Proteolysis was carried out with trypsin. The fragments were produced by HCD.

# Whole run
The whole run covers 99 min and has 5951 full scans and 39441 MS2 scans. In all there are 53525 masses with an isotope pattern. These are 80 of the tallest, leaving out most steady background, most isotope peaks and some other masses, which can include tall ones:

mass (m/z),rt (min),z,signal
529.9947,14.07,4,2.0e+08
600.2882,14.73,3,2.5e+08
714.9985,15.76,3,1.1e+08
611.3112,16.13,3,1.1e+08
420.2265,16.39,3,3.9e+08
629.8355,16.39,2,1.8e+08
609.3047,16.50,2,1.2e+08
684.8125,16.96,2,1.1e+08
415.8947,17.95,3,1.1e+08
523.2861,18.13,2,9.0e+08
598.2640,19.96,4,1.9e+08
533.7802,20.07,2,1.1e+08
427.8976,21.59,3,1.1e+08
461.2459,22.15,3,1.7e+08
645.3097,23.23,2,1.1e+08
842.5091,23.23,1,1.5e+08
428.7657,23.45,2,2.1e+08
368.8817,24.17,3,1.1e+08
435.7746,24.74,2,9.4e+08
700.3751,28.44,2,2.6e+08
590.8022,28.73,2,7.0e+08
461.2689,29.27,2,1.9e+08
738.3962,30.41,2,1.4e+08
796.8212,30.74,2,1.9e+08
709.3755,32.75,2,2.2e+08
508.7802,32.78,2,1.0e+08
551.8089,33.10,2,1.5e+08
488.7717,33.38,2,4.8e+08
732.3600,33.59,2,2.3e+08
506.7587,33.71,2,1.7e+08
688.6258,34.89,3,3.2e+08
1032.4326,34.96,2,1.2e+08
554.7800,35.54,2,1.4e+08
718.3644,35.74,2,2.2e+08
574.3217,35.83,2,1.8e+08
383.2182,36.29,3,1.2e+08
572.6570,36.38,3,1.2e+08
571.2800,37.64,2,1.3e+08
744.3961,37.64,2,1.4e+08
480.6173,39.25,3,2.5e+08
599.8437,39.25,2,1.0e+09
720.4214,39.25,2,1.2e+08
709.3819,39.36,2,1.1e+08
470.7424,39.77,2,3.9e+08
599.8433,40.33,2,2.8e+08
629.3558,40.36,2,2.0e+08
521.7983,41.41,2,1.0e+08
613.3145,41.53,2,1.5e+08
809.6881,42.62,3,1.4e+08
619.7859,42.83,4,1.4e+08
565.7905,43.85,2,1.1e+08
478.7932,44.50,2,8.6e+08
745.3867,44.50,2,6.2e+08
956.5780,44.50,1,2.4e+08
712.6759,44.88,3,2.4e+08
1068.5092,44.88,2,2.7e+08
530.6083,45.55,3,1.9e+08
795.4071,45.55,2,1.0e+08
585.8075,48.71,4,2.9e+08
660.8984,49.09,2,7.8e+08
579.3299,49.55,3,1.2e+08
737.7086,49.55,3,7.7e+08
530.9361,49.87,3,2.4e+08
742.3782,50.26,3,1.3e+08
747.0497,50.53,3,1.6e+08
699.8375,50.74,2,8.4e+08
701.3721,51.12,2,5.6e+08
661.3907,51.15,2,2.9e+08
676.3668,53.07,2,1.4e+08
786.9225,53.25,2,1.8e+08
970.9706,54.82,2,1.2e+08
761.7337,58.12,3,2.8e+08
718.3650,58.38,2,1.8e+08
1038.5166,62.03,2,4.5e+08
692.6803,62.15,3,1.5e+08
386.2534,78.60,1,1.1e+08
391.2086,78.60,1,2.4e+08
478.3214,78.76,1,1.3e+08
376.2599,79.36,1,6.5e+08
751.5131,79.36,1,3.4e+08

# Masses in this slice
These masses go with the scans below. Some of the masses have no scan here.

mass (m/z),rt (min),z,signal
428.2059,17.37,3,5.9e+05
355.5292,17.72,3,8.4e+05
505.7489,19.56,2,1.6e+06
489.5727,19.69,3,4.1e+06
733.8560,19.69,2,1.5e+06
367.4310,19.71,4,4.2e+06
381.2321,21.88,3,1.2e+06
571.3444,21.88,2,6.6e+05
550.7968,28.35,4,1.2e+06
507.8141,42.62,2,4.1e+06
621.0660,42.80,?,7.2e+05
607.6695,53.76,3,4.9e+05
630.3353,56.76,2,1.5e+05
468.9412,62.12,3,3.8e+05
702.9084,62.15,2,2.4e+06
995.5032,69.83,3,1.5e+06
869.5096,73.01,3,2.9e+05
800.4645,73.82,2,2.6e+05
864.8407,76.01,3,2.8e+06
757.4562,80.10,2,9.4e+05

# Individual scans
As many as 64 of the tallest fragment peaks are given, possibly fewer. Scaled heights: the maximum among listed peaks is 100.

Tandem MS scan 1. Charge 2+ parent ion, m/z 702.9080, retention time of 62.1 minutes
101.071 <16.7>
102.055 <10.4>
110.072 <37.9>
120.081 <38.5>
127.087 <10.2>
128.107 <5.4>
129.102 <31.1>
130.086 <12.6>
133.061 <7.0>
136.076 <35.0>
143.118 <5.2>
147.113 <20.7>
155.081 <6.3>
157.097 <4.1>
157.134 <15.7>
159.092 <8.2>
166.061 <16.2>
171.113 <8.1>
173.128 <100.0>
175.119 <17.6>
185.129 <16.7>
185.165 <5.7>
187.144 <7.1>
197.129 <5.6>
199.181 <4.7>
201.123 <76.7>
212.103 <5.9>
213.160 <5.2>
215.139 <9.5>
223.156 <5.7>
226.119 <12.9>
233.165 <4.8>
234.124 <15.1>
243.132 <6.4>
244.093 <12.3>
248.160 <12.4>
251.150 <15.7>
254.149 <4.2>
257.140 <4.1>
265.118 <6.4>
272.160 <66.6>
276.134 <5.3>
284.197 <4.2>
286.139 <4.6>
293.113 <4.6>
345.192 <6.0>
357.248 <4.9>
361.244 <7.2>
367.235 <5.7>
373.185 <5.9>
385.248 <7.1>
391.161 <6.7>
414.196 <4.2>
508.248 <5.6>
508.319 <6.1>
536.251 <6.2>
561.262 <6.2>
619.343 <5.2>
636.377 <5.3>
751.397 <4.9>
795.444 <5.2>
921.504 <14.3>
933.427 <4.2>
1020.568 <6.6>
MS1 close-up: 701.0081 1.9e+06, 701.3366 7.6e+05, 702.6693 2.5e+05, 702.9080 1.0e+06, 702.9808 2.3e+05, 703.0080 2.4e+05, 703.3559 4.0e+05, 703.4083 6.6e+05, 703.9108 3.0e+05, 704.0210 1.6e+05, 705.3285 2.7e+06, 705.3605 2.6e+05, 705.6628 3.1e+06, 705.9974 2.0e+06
Peptide: TVALVGLDQFITK
Chance of being right: 0.99
Labelled peaks:
  101.071 imm(Q)
  120.081 imm(F)
  129.102 y1-H2O+
  130.086 y1-NH3+
  143.118 internal VA-CO
  147.113 y1+
  157.097 internal VG
  157.134 internal AL-CO
  171.113 internal VA
  173.128 a2+
  185.129 internal AL
  185.165 internal LV-CO
  187.144 internal IT-CO
  197.129 internal IT-H2O
  201.123 b2+
  213.160 internal LV
  215.139 internal IT
  244.093 internal DQ
  248.160 y2+
  254.149 b3-H2O+
  272.160 b3+
  276.134 internal QF
  284.197 internal VAL
  286.139 internal GLD
  357.248 a4+
  361.244 y3+
  367.235 b4-H2O+
  385.248 b4+
  391.161 internal DQF
  414.196 internal GLDQ
  619.343 y5-NH3+
  636.377 y5+
  751.397 y6+
  921.504 y8+
  1020.568 y9+

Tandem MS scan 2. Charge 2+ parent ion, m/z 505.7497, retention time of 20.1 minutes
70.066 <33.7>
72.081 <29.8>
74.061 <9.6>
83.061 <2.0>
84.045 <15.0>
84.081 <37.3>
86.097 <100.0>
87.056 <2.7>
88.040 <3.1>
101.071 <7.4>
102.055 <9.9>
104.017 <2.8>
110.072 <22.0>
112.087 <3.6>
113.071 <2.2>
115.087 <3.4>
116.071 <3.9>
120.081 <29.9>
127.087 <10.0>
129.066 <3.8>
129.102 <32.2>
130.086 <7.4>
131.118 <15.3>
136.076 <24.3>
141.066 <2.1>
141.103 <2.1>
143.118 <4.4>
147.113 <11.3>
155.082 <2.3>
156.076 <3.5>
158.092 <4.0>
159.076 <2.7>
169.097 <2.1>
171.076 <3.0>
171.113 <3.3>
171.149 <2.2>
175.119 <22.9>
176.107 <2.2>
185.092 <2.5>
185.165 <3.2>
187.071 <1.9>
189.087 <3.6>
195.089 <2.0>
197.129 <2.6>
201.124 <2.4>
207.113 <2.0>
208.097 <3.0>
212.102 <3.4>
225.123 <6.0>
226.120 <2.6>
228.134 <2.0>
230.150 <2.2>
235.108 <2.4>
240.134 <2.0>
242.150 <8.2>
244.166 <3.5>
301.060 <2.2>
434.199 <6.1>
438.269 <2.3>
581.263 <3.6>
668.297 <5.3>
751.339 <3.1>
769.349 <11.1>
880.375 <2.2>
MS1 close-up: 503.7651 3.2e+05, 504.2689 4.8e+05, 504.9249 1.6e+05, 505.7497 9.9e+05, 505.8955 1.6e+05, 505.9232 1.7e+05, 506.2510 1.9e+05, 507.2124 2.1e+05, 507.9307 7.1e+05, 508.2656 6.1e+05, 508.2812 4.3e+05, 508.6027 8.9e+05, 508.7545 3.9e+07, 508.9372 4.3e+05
Peptide: LQTSFGSDR
Chance of being right: 0.99
Labelled peaks:
  74.061 imm(T)
  84.045 imm(Q-NH3)
  86.097 imm(L/I)
  88.040 imm(D)
  101.071 imm(Q)
  112.087 imm(R-NH3)
  120.081 imm(F)
  158.092 y1-NH3+
  175.119 y1+
  225.123 b2-NH3+
  242.150 b2+
  434.199 y4+
  581.263 y5+
  668.297 y6+
  751.339 y7-H2O+
  769.349 y7+
  880.375 y8-NH3+

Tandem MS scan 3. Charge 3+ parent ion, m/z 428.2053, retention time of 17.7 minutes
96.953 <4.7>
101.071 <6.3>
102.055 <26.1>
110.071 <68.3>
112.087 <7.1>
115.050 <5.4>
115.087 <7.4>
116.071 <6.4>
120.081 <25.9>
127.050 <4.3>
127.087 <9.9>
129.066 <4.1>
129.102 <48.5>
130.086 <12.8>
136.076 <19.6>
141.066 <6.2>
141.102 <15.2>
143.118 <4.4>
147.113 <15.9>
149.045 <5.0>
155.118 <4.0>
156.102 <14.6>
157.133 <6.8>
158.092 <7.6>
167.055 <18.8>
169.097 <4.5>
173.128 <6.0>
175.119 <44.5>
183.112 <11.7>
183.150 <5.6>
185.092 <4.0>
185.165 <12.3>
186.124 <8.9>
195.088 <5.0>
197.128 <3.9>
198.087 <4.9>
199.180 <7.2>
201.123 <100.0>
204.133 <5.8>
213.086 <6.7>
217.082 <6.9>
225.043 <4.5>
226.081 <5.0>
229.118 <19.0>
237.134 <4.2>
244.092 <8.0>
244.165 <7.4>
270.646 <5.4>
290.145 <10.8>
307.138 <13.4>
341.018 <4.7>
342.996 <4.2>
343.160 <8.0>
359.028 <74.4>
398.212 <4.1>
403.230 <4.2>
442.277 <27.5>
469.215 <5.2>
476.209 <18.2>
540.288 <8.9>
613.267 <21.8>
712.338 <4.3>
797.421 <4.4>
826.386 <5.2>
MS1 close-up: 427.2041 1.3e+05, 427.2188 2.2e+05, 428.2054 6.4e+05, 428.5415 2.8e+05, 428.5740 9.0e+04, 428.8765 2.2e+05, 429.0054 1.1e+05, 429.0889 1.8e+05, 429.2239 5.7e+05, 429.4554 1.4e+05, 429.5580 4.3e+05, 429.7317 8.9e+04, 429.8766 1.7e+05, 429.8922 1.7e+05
Peptide: DIVENVHGEDR
Chance of being right: 0.99
Labelled peaks:
  102.055 imm(E)
  110.071 imm(H)
  112.087 imm(R-NH3)
  158.092 y1-NH3+
  175.119 y1+
  201.123 a2+
  229.118 b2+
  290.145 y2+
  307.138 y5++
  343.160 internal VEN
  476.209 y4+
  613.267 y5+
  712.338 y6+
  826.386 y7+

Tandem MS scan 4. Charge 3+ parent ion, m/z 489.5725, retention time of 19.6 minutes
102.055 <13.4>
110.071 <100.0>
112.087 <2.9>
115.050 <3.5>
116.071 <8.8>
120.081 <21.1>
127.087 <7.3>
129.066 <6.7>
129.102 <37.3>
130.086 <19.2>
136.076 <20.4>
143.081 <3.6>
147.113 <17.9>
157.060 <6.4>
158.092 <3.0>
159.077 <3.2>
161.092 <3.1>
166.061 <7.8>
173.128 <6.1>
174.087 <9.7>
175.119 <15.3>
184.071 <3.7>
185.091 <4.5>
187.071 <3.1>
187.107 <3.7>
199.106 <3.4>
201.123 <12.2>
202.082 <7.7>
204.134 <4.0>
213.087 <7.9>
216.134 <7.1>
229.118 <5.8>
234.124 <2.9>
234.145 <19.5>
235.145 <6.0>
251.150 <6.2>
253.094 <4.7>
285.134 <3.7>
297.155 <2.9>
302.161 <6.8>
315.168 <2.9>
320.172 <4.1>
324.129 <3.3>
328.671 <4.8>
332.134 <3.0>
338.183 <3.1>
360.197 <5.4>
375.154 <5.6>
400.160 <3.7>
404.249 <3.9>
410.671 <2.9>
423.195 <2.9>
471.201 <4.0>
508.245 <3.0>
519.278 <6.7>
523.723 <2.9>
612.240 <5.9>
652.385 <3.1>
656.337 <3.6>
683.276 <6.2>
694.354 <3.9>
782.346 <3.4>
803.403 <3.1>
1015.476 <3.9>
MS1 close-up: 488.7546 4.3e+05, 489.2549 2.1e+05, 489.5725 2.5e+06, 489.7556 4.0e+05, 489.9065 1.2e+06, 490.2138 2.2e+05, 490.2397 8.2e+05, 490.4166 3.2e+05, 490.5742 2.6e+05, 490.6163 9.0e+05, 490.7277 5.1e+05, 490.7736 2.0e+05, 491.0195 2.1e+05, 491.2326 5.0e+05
Peptide: NSIHPDFHDAVSK
Chance of being right: 0.99
Labelled peaks:
  110.071 imm(H)
  120.081 imm(F)
  129.102 y1-H2O+
  130.086 y1-NH3+
  147.113 y1+
  159.077 internal DA-CO
  173.128 internal SI-CO
  174.087 a2+
  184.071 b2-H2O+
  185.091 internal PD-CO
  187.071 internal DA
  187.107 internal VS
  201.123 internal SI
  202.082 b2+
  213.087 internal PD
  216.134 y2-H2O+
  234.145 y2+
  251.150 internal IH
  253.094 internal HD
  285.134 internal FH
  297.155 b3-H2O+
  315.168 b3+
  320.172 internal SIH-H2O
  324.129 internal HDA
  328.671 y6++
  338.183 internal SIH
  400.160 internal DFH
  404.249 y4+
  423.195 internal HDAV
  471.201 internal FHDA
  508.245 y9++
  519.278 y5+
  523.723 b9-NH3++
  612.240 internal PDFHD
  656.337 y6+
  683.276 internal PDFHDA
  803.403 y7+
  1015.476 y9+

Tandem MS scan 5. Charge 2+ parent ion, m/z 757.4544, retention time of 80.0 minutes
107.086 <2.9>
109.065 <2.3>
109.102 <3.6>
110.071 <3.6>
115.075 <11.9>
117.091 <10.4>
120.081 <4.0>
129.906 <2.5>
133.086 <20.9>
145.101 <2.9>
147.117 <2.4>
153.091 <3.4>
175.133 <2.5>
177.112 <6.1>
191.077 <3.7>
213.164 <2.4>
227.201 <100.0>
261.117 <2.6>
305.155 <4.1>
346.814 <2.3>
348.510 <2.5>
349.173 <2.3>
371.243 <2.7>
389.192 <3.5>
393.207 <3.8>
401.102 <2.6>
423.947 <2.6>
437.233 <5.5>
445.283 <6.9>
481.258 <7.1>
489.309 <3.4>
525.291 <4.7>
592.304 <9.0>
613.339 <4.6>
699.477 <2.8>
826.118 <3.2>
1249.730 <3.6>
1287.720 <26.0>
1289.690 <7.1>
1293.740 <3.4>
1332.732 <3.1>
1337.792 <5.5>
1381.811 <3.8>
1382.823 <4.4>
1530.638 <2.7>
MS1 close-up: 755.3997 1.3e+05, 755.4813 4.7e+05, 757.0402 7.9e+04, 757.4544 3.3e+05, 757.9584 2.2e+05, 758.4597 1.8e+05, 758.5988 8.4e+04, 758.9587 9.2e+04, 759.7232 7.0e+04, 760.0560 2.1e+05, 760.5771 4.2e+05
Peptide: unidentified

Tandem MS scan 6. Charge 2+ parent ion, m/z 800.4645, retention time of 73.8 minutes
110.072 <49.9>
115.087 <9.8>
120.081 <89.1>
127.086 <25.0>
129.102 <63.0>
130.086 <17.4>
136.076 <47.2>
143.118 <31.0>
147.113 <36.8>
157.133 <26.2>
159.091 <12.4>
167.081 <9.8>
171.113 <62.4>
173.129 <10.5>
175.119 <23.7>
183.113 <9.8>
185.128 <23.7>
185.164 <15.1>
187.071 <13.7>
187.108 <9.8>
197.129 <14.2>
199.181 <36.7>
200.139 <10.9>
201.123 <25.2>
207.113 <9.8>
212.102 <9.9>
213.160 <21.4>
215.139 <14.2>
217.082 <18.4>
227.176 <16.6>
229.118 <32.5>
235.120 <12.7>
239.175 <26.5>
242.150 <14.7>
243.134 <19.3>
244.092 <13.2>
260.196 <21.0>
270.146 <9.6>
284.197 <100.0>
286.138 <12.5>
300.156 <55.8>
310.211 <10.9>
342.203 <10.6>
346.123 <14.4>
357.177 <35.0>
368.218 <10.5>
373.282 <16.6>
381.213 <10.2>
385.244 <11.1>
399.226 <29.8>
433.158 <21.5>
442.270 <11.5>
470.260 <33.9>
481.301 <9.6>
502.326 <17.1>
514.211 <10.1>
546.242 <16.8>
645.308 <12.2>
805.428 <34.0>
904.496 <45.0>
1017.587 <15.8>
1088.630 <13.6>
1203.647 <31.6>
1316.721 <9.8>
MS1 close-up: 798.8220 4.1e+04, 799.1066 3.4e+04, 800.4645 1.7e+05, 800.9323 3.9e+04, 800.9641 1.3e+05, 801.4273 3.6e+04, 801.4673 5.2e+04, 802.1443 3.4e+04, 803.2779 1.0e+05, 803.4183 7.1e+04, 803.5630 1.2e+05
Peptide: LGLIDAIVSSEELLK
Chance of being right: 0.50
Alternatives: LGIIDAIVSSEELLK (0.50)
I/L variants: identical fragment masses.
Labelled peaks, taking the likeliest candidate:
  129.102 y1-H2O+
  130.086 y1-NH3+
  143.118 a2+
  147.113 y1+
  171.113 b2+
  260.196 y2+
  284.197 b3+
  300.156 internal IDA
  342.203 internal LID
  346.123 internal SEE
  373.282 y3+
  399.226 internal GLID
  433.158 internal SSEE
  502.326 y4+
  805.428 y7+
  904.496 y8+
  1017.587 y9+
  1088.630 y10+
  1203.647 y11+
  1316.721 y12+

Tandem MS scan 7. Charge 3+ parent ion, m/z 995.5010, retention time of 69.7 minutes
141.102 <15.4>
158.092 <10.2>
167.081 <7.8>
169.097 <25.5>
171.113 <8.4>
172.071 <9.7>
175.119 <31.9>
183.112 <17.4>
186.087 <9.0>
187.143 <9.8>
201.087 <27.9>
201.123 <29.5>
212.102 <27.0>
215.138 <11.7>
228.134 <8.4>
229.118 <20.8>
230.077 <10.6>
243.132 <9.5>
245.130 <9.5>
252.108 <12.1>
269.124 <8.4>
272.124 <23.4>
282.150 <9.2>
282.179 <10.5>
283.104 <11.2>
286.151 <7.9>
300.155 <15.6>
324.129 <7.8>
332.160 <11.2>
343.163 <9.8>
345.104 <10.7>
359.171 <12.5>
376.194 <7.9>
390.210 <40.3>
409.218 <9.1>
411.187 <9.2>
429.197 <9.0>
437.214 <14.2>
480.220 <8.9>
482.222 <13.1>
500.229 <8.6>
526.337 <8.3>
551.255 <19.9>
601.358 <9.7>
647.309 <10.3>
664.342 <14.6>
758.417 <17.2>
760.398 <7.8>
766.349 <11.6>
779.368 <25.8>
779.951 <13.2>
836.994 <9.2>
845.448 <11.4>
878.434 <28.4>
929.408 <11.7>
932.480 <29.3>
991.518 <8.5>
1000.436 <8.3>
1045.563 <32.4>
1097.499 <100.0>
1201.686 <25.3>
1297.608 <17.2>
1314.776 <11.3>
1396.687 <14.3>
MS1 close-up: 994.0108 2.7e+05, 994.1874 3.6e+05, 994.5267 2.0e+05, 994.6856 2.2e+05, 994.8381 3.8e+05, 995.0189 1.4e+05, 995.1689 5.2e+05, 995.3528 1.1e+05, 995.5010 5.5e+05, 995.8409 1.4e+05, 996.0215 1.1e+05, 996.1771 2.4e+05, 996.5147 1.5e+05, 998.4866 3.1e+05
Peptide: EIAEKFLGSTVENAVVTVPAYFNDSQR
Chance of being right: 0.90
Labelled peaks:
  158.092 y1-NH3+
  175.119 y1+
  215.138 a2+
  243.132 b2+
  286.151 y2-NH3+
  332.160 internal PAY
  343.163 internal VEN
  390.210 y3+
  766.349 y6+
  929.408 y7+
  1000.436 y8+
  1097.499 y9+
  1297.608 y11+
  1396.687 y12+

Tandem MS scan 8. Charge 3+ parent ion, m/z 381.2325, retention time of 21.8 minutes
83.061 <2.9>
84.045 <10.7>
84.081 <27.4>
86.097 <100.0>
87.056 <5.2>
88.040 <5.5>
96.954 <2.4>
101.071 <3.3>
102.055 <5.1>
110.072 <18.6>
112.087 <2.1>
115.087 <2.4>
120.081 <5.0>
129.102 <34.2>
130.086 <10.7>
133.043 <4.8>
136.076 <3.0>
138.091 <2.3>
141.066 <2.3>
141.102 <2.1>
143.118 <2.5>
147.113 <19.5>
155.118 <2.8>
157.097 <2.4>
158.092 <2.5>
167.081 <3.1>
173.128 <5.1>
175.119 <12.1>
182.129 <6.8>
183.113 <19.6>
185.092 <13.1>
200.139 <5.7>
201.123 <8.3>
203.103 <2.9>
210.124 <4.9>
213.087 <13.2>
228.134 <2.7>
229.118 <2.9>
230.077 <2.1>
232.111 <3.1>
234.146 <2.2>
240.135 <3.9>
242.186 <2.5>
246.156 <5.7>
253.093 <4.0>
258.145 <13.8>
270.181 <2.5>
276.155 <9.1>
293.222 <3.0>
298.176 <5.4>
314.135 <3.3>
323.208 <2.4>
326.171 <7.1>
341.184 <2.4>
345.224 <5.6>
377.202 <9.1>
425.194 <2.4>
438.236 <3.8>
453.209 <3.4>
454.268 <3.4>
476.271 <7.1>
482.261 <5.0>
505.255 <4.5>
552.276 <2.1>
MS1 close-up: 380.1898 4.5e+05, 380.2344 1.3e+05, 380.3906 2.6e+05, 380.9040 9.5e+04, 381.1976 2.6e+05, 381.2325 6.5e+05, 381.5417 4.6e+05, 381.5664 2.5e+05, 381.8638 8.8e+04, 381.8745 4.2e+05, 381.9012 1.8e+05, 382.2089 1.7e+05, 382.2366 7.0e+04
Peptide: LKPDLVVTEK
Chance of being right: 0.99
Labelled peaks:
  84.045 imm(E-H2O)
  84.081 imm(K-NH3)
  86.097 imm(L/I)
  88.040 imm(D)
  102.055 imm(E)
  129.102 y1-H2O+
  130.086 y1-NH3+
  147.113 y1+
  242.186 b2+
  258.145 y2-H2O+
  276.155 y2+
  326.171 internal PDL
  341.184 internal KPD
  377.202 y3+
  454.268 b4+
  476.271 y4+

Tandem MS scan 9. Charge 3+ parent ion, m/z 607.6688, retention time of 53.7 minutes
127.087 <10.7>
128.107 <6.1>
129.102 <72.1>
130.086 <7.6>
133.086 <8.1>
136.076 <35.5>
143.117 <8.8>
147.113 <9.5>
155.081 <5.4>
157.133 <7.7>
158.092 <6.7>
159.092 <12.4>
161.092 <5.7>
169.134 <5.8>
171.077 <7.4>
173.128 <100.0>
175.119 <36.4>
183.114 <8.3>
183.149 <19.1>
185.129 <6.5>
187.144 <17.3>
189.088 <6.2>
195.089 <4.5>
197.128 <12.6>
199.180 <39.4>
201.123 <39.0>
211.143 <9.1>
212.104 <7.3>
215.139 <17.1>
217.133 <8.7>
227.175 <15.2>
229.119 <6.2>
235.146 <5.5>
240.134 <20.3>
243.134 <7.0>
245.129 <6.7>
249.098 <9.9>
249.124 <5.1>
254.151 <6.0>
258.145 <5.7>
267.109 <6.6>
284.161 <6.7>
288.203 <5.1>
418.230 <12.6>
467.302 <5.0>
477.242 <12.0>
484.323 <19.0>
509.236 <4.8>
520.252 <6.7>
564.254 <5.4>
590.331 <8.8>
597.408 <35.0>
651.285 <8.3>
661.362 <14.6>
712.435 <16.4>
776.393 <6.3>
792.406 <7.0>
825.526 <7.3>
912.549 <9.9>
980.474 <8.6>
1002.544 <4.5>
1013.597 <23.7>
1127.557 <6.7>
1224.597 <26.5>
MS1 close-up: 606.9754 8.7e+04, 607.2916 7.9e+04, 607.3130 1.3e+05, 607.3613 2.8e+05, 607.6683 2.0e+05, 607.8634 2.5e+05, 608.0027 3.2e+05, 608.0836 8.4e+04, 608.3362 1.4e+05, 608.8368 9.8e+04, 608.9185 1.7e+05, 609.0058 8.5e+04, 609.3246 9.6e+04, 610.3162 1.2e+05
Peptide: IIIEKPFGFDALSSQR
Chance of being right: 0.99
Labelled peaks:
  158.092 y1-NH3+
  175.119 y1+
  199.180 a2+
  227.175 b2+
  477.242 y4+
  590.331 y5+
  597.408 b5+
  661.362 y6+
  776.393 y7+
  980.474 y9+
  1127.557 y10+
  1224.597 y11+
Probably co-isolated: TVTSLDLPVLR (2+, m/z 607.36): b2+ 201.123, y2+ 288.203, y4+ 484.323, y6+ 712.435, y8+ 912.549, y9+ 1013.597

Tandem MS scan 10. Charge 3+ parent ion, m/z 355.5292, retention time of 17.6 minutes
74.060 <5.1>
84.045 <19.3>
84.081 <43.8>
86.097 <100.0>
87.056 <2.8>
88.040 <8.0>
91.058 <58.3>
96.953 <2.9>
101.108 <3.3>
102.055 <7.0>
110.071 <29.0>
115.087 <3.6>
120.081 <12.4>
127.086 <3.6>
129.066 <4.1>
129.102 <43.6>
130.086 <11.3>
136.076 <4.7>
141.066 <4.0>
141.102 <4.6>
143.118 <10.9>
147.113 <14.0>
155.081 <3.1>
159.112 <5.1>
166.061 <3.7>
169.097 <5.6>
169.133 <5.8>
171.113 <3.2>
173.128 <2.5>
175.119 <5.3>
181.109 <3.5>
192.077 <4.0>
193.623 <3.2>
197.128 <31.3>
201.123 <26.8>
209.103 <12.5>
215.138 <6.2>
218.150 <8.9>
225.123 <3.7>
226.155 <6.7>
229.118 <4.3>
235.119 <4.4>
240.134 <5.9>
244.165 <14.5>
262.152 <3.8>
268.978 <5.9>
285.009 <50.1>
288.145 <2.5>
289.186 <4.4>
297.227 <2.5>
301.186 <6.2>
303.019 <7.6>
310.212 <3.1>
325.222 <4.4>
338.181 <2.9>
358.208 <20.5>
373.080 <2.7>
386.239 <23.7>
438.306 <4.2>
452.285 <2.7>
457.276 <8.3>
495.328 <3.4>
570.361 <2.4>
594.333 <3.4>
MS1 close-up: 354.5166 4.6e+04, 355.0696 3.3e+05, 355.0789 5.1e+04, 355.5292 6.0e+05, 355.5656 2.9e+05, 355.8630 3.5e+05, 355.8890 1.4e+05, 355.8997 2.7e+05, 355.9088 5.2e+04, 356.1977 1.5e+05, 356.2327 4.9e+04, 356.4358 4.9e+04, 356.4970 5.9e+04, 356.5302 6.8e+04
Peptide: ELDIAHPAAK
Chance of being right: 0.60
Alternatives: EIDLAHPAAK (0.20); ELDLAHPAAK (0.20)
I/L variants: identical fragment masses.
Labelled peaks, taking the likeliest candidate:
  74.060 y1++
  84.045 imm(E-H2O)
  84.081 imm(K-NH3)
  86.097 imm(L/I)
  88.040 imm(D)
  101.108 imm(K)
  102.055 a1+
  110.071 imm(H)
  129.102 y1-H2O+
  130.086 y1-NH3+
  147.113 y1+
  193.623 y4++
  201.123 y2-NH3+
  215.138 a2+
  218.150 y2+
  225.123 b2-H2O+
  240.134 internal PAA
  262.152 y5++
  289.186 y3+
  386.239 y4+
  594.333 y6+
Probably co-isolated: AVKPVLVGGPK (3+, m/z 355.57): b2+ 171.113, y2+ 244.165, y3+ 301.186, y4+ 358.208, y5+ 457.276, b5+ 495.328, y6+ 570.361

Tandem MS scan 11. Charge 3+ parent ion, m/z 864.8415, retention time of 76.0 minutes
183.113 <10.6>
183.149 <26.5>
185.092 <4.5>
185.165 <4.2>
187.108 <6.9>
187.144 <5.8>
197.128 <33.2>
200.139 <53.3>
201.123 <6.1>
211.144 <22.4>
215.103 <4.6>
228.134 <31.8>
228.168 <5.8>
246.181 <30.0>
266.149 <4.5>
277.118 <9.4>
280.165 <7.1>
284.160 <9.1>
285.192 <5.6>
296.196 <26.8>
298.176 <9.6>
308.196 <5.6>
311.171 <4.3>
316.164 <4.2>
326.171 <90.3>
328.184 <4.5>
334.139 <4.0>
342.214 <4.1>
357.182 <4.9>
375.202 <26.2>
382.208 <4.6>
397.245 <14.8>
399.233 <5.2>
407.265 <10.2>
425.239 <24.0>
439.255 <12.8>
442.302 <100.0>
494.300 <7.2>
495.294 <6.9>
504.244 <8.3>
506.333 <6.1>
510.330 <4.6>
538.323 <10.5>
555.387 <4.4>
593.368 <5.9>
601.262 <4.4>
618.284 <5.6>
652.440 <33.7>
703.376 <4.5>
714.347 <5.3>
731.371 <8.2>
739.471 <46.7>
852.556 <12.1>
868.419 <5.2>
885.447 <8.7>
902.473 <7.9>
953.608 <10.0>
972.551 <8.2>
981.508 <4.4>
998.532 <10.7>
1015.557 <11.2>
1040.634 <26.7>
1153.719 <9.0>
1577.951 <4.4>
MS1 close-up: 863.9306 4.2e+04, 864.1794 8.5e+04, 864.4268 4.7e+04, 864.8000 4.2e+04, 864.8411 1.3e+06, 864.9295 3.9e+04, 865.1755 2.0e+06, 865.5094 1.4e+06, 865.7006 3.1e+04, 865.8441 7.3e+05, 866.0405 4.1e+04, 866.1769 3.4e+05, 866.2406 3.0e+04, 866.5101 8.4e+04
Peptide: NLFEGGIK[+43.0058]LPLDVISTLSPLPVVK
Chance of being right: 0.45
Alternatives: NLFEGGIK[+43.0058]LPLDVISTISPLPVVK (0.45)
I/L variants: identical fragment masses.
Labelled peaks, taking the likeliest candidate:
  183.113 internal IS-H2O
  183.149 internal LP-CO
  185.092 internal SP
  187.108 internal DV-CO
  197.128 internal PV
  200.139 a2+
  201.123 internal IS
  211.144 internal LP
  215.103 internal DV
  228.134 b2+
  228.168 y2-H2O+
  246.181 y2+
  277.118 internal FE
  280.165 internal LSP-H2O
  285.192 internal IK[+43.0058]
  296.196 internal PVV
  298.176 internal LSP
  308.196 internal PLP
  326.171 internal PLD
  328.184 internal LDV
  334.139 internal FEG
  342.214 internal GIK[+43.0058]
  375.202 b3+
  399.233 internal GGIK[+43.0058]
  407.265 internal PLPV
  425.239 internal PLDV
  439.255 internal LPLD
  442.302 y4+
  504.244 b4+
  506.333 internal PLPVV
  538.323 internal PLDVI
  555.387 y5+
  601.262 b6-NH3+
  618.284 b6+
  652.440 y6+
  703.376 a7+
  714.347 b7-NH3+
  731.371 b7+
  739.471 y7+
  852.556 y8+
  885.447 b8-NH3+
  902.473 b8+
  953.608 y9+
  998.532 b9-NH3+
  1015.557 b9+
  1040.634 y10+
  1153.719 y11+
  1577.951 y15+

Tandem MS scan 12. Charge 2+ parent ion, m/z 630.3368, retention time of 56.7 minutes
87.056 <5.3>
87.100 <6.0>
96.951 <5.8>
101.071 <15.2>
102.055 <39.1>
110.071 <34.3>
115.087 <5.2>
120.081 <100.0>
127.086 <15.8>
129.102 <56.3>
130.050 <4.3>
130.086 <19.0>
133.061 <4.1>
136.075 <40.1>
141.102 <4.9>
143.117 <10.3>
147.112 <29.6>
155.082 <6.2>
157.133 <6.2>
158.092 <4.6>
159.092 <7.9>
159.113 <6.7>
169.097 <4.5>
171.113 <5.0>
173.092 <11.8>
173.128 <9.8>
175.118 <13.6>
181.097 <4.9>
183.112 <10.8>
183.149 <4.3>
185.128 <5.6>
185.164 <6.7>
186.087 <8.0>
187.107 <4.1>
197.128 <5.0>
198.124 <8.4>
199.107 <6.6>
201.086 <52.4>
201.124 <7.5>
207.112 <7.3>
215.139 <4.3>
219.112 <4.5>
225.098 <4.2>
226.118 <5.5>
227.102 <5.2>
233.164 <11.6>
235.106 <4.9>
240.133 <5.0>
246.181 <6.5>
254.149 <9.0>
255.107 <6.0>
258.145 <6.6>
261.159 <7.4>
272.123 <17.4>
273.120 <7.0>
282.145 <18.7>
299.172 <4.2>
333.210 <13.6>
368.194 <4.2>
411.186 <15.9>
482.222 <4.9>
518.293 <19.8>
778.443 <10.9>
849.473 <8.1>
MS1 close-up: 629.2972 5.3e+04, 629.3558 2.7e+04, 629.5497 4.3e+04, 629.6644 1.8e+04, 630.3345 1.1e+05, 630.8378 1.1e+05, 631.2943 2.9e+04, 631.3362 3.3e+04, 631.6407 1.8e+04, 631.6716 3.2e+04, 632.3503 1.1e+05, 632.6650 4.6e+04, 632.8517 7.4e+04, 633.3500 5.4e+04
Peptide: unassigned

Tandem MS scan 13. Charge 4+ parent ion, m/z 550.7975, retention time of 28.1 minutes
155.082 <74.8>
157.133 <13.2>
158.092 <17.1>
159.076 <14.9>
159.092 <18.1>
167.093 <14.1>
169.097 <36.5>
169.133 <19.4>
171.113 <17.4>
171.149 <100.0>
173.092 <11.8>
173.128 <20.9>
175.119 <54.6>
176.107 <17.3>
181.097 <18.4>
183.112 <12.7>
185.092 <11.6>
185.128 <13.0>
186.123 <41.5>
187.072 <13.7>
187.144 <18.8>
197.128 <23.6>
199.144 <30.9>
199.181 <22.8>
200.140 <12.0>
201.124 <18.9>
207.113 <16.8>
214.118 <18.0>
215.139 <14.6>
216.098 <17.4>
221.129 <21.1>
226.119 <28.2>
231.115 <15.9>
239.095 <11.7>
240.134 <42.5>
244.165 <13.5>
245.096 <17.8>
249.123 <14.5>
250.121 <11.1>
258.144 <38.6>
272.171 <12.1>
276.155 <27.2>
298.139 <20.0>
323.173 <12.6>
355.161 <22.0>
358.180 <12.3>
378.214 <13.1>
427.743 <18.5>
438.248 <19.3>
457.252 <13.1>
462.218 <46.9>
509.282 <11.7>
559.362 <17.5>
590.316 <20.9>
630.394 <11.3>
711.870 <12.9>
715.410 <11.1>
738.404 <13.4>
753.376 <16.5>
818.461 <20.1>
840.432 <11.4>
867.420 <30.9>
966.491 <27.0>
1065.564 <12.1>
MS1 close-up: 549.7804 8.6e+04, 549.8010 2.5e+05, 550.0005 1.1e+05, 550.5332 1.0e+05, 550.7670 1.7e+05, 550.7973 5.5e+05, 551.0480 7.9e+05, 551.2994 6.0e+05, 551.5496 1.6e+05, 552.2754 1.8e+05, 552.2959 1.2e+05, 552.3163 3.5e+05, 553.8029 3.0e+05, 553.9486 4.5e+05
Peptide: VVPGPAEKPM[+15.9949]IVVNYKGEEK
Chance of being right: 0.99
Labelled peaks:
  171.149 a2+
  199.144 b2+
  226.119 internal GPA
  258.144 y2-H2O+
  276.155 y2+
  298.139 internal PAE
  323.173 internal PGPA
  355.161 internal GPAE
  358.180 internal PM[+15.9949]I
  438.248 b9++
  462.218 y4+
  590.316 y5+
  711.870 y12++
  753.376 y6+
  840.432 y14++
  867.420 y7+
  966.491 y8+
  1065.564 y9+

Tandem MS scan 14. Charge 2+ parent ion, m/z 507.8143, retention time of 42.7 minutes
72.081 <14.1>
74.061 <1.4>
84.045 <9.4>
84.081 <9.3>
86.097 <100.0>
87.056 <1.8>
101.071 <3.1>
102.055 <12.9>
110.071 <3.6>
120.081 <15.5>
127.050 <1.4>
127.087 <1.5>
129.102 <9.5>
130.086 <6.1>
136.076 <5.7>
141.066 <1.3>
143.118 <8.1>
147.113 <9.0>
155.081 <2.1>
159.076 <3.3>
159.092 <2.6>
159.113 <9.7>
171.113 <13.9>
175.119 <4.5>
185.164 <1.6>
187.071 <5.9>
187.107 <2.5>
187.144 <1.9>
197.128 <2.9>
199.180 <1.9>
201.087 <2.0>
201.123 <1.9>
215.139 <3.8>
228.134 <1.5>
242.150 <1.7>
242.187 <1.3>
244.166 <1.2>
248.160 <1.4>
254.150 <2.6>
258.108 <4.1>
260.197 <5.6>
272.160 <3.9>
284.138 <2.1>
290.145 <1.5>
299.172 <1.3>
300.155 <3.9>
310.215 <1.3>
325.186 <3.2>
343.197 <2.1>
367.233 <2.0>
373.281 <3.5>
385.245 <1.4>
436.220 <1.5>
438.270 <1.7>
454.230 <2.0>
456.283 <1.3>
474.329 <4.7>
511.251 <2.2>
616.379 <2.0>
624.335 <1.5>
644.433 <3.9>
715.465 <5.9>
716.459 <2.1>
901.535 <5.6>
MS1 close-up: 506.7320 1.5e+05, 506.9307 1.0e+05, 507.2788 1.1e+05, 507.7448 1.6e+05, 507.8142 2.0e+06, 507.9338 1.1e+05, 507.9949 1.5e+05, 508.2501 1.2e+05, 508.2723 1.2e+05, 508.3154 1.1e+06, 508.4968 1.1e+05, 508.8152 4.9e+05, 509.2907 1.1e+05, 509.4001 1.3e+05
Peptide: LGEAGLTLLK
Chance of being right: 0.99
Labelled peaks:
  74.061 imm(T)
  84.045 imm(E-H2O)
  84.081 imm(K-NH3)
  86.097 imm(L/I)
  102.055 imm(E)
  129.102 y1-H2O+
  130.086 y1-NH3+
  143.118 a2+
  147.113 y1+
  159.076 internal GE-CO
  171.113 b2+
  187.071 internal GE
  187.144 internal LT-CO
  197.128 internal LT-H2O
  201.087 internal EA
  215.139 internal LT
  242.150 internal AGL
  242.187 y2-H2O+
  258.108 internal GEA
  260.197 y2+
  272.160 a3+
  300.155 b3+
  343.197 internal AGLT
  373.281 y3+
  385.245 internal GLTL
  474.329 y4+
  624.335 b7-H2O+
  644.433 y6+
  715.465 y7+
  901.535 y9+

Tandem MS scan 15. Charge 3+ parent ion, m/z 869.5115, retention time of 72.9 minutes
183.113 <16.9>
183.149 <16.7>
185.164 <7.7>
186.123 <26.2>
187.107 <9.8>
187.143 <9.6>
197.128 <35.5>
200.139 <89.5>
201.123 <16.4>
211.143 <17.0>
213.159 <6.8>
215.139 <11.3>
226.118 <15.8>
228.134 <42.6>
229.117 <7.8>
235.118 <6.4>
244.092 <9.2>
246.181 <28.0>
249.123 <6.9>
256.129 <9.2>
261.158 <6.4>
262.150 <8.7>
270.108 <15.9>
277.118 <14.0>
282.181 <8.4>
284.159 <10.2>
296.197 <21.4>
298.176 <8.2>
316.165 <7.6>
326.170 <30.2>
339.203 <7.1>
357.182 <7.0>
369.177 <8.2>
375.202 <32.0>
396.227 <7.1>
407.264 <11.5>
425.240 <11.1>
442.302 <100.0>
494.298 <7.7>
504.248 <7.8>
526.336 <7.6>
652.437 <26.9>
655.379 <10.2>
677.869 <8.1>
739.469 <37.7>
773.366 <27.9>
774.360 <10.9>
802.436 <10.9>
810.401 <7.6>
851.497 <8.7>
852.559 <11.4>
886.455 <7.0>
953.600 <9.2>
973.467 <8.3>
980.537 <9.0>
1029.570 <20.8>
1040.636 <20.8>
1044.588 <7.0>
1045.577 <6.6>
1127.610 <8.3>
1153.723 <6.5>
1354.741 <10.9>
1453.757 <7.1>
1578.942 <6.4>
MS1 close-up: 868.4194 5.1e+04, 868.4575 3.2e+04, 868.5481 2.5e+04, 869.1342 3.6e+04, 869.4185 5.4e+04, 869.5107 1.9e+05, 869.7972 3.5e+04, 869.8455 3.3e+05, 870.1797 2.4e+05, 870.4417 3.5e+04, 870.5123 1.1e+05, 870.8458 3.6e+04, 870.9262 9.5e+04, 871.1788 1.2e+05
Peptide: NLFEGGIK[+57.0215]LPLDVISTLSPLPVVK
Chance of being right: 0.35
Alternatives: NLFEGGIK[+57.0215]LPLDVISTISPLPVVK (0.35); something unlisted (0.30)
I/L variants: identical fragment masses.
Labelled peaks, taking the likeliest candidate:
  183.113 internal IS-H2O
  183.149 internal LP-CO
  185.164 internal VI-CO
  187.143 internal TL-CO
  197.128 internal PV
  200.139 a2+
  201.123 internal IS
  211.143 internal LP
  213.159 internal VI
  215.139 internal TL
  228.134 b2+
  229.117 internal LD
  244.092 internal EGG
  246.181 y2+
  249.123 internal FE-CO
  261.158 internal LF
  277.118 internal FE
  296.197 internal PVV
  298.176 internal LSP
  326.170 internal PLD
  375.202 b3+
  407.264 internal PLPV
  425.240 internal PLDV
  442.302 y4+
  504.248 b4+
  652.437 y6+
  677.869 b12++
  739.469 y7+
  852.559 y8+
  953.600 y9+
  1029.570 b9+
  1040.636 y10+
  1153.723 y11+
  1354.741 b12+

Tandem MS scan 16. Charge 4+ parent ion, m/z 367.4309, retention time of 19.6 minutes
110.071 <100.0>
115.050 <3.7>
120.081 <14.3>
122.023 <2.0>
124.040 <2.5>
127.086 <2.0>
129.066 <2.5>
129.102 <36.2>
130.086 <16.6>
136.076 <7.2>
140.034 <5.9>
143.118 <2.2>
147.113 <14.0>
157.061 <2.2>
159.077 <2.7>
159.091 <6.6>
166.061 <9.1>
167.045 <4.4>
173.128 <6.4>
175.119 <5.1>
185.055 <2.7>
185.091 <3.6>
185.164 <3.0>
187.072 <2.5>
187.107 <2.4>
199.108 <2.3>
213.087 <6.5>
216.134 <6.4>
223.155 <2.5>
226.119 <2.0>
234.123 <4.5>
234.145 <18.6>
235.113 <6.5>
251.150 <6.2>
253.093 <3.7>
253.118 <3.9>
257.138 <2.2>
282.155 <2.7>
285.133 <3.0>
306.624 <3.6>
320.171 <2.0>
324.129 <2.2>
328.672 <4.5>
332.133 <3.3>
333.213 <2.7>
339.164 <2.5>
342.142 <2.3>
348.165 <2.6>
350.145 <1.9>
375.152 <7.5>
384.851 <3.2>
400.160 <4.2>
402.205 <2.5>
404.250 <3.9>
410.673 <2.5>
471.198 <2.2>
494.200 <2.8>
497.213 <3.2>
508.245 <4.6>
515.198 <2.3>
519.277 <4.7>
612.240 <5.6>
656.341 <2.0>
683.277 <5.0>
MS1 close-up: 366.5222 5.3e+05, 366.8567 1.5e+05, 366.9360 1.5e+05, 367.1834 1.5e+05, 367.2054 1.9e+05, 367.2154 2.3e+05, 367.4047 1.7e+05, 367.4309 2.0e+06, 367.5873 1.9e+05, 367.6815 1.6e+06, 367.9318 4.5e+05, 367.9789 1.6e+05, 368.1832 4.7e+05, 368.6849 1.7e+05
Same neutral mass as scan 4, at another charge and at about the same time. Recurring here: scan 4's y1+, y2+, y4+, y5+, y6+, y6++ and y9++.
Peptide: NSIHPDFHDAVSK
Chance of being right: 0.99
Labelled peaks:
  110.071 imm(H)
  120.081 imm(F)
  129.102 y1-H2O+
  130.086 y1-NH3+
  147.113 y1+
  159.077 internal DA-CO
  185.055 b2-NH3+
  185.091 internal PD-CO
  187.072 internal DA
  187.107 internal VS
  213.087 internal PD
  216.134 y2-H2O+
  223.155 internal IH-CO
  234.145 y2+
  251.150 internal IH
  253.093 internal HD
  257.138 internal FH-CO
  285.133 internal FH
  324.129 internal HDA
  328.672 y6++
  333.213 y3+
  339.164 y9+++
  350.145 internal HPD
  384.851 y10+++
  400.160 internal DFH
  402.205 y7++
  404.250 y4+
  471.198 internal FHDA
  497.213 internal HPDF
  508.245 y9++
  519.277 y5+
  612.240 internal PDFHD
  656.341 y6+
  683.277 internal PDFHDA

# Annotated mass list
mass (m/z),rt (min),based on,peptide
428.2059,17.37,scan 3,DIVENVHGEDR
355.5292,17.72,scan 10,ELDIAHPAAK (I or L uncertain)
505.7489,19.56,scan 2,LQTSFGSDR
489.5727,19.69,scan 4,NSIHPDFHDAVSK
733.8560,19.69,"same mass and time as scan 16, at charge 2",NSIHPDFHDAVSK
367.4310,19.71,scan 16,NSIHPDFHDAVSK
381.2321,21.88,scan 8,LKPDLVVTEK
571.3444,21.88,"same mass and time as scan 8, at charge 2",LKPDLVVTEK
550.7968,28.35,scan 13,VVPGPAEKPM[+15.9949]IVVNYKGEEK
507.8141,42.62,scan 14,LGEAGLTLLK
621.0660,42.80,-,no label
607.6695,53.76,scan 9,IIIEKPFGFDALSSQR
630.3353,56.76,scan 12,no label
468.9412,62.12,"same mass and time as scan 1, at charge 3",TVALVGLDQFITK
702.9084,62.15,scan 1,TVALVGLDQFITK
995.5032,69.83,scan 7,EIAEKFLGSTVENAVVTVPAYFNDSQR
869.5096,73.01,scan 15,NLFEGGIK[+57.0215]LPLDVISTLSPLPVVK (only a guess)
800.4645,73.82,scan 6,LGLIDAIVSSEELLK (I or L uncertain)
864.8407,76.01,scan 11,NLFEGGIK[+43.0058]LPLDVISTLSPLPVVK (I or L uncertain)
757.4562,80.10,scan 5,no label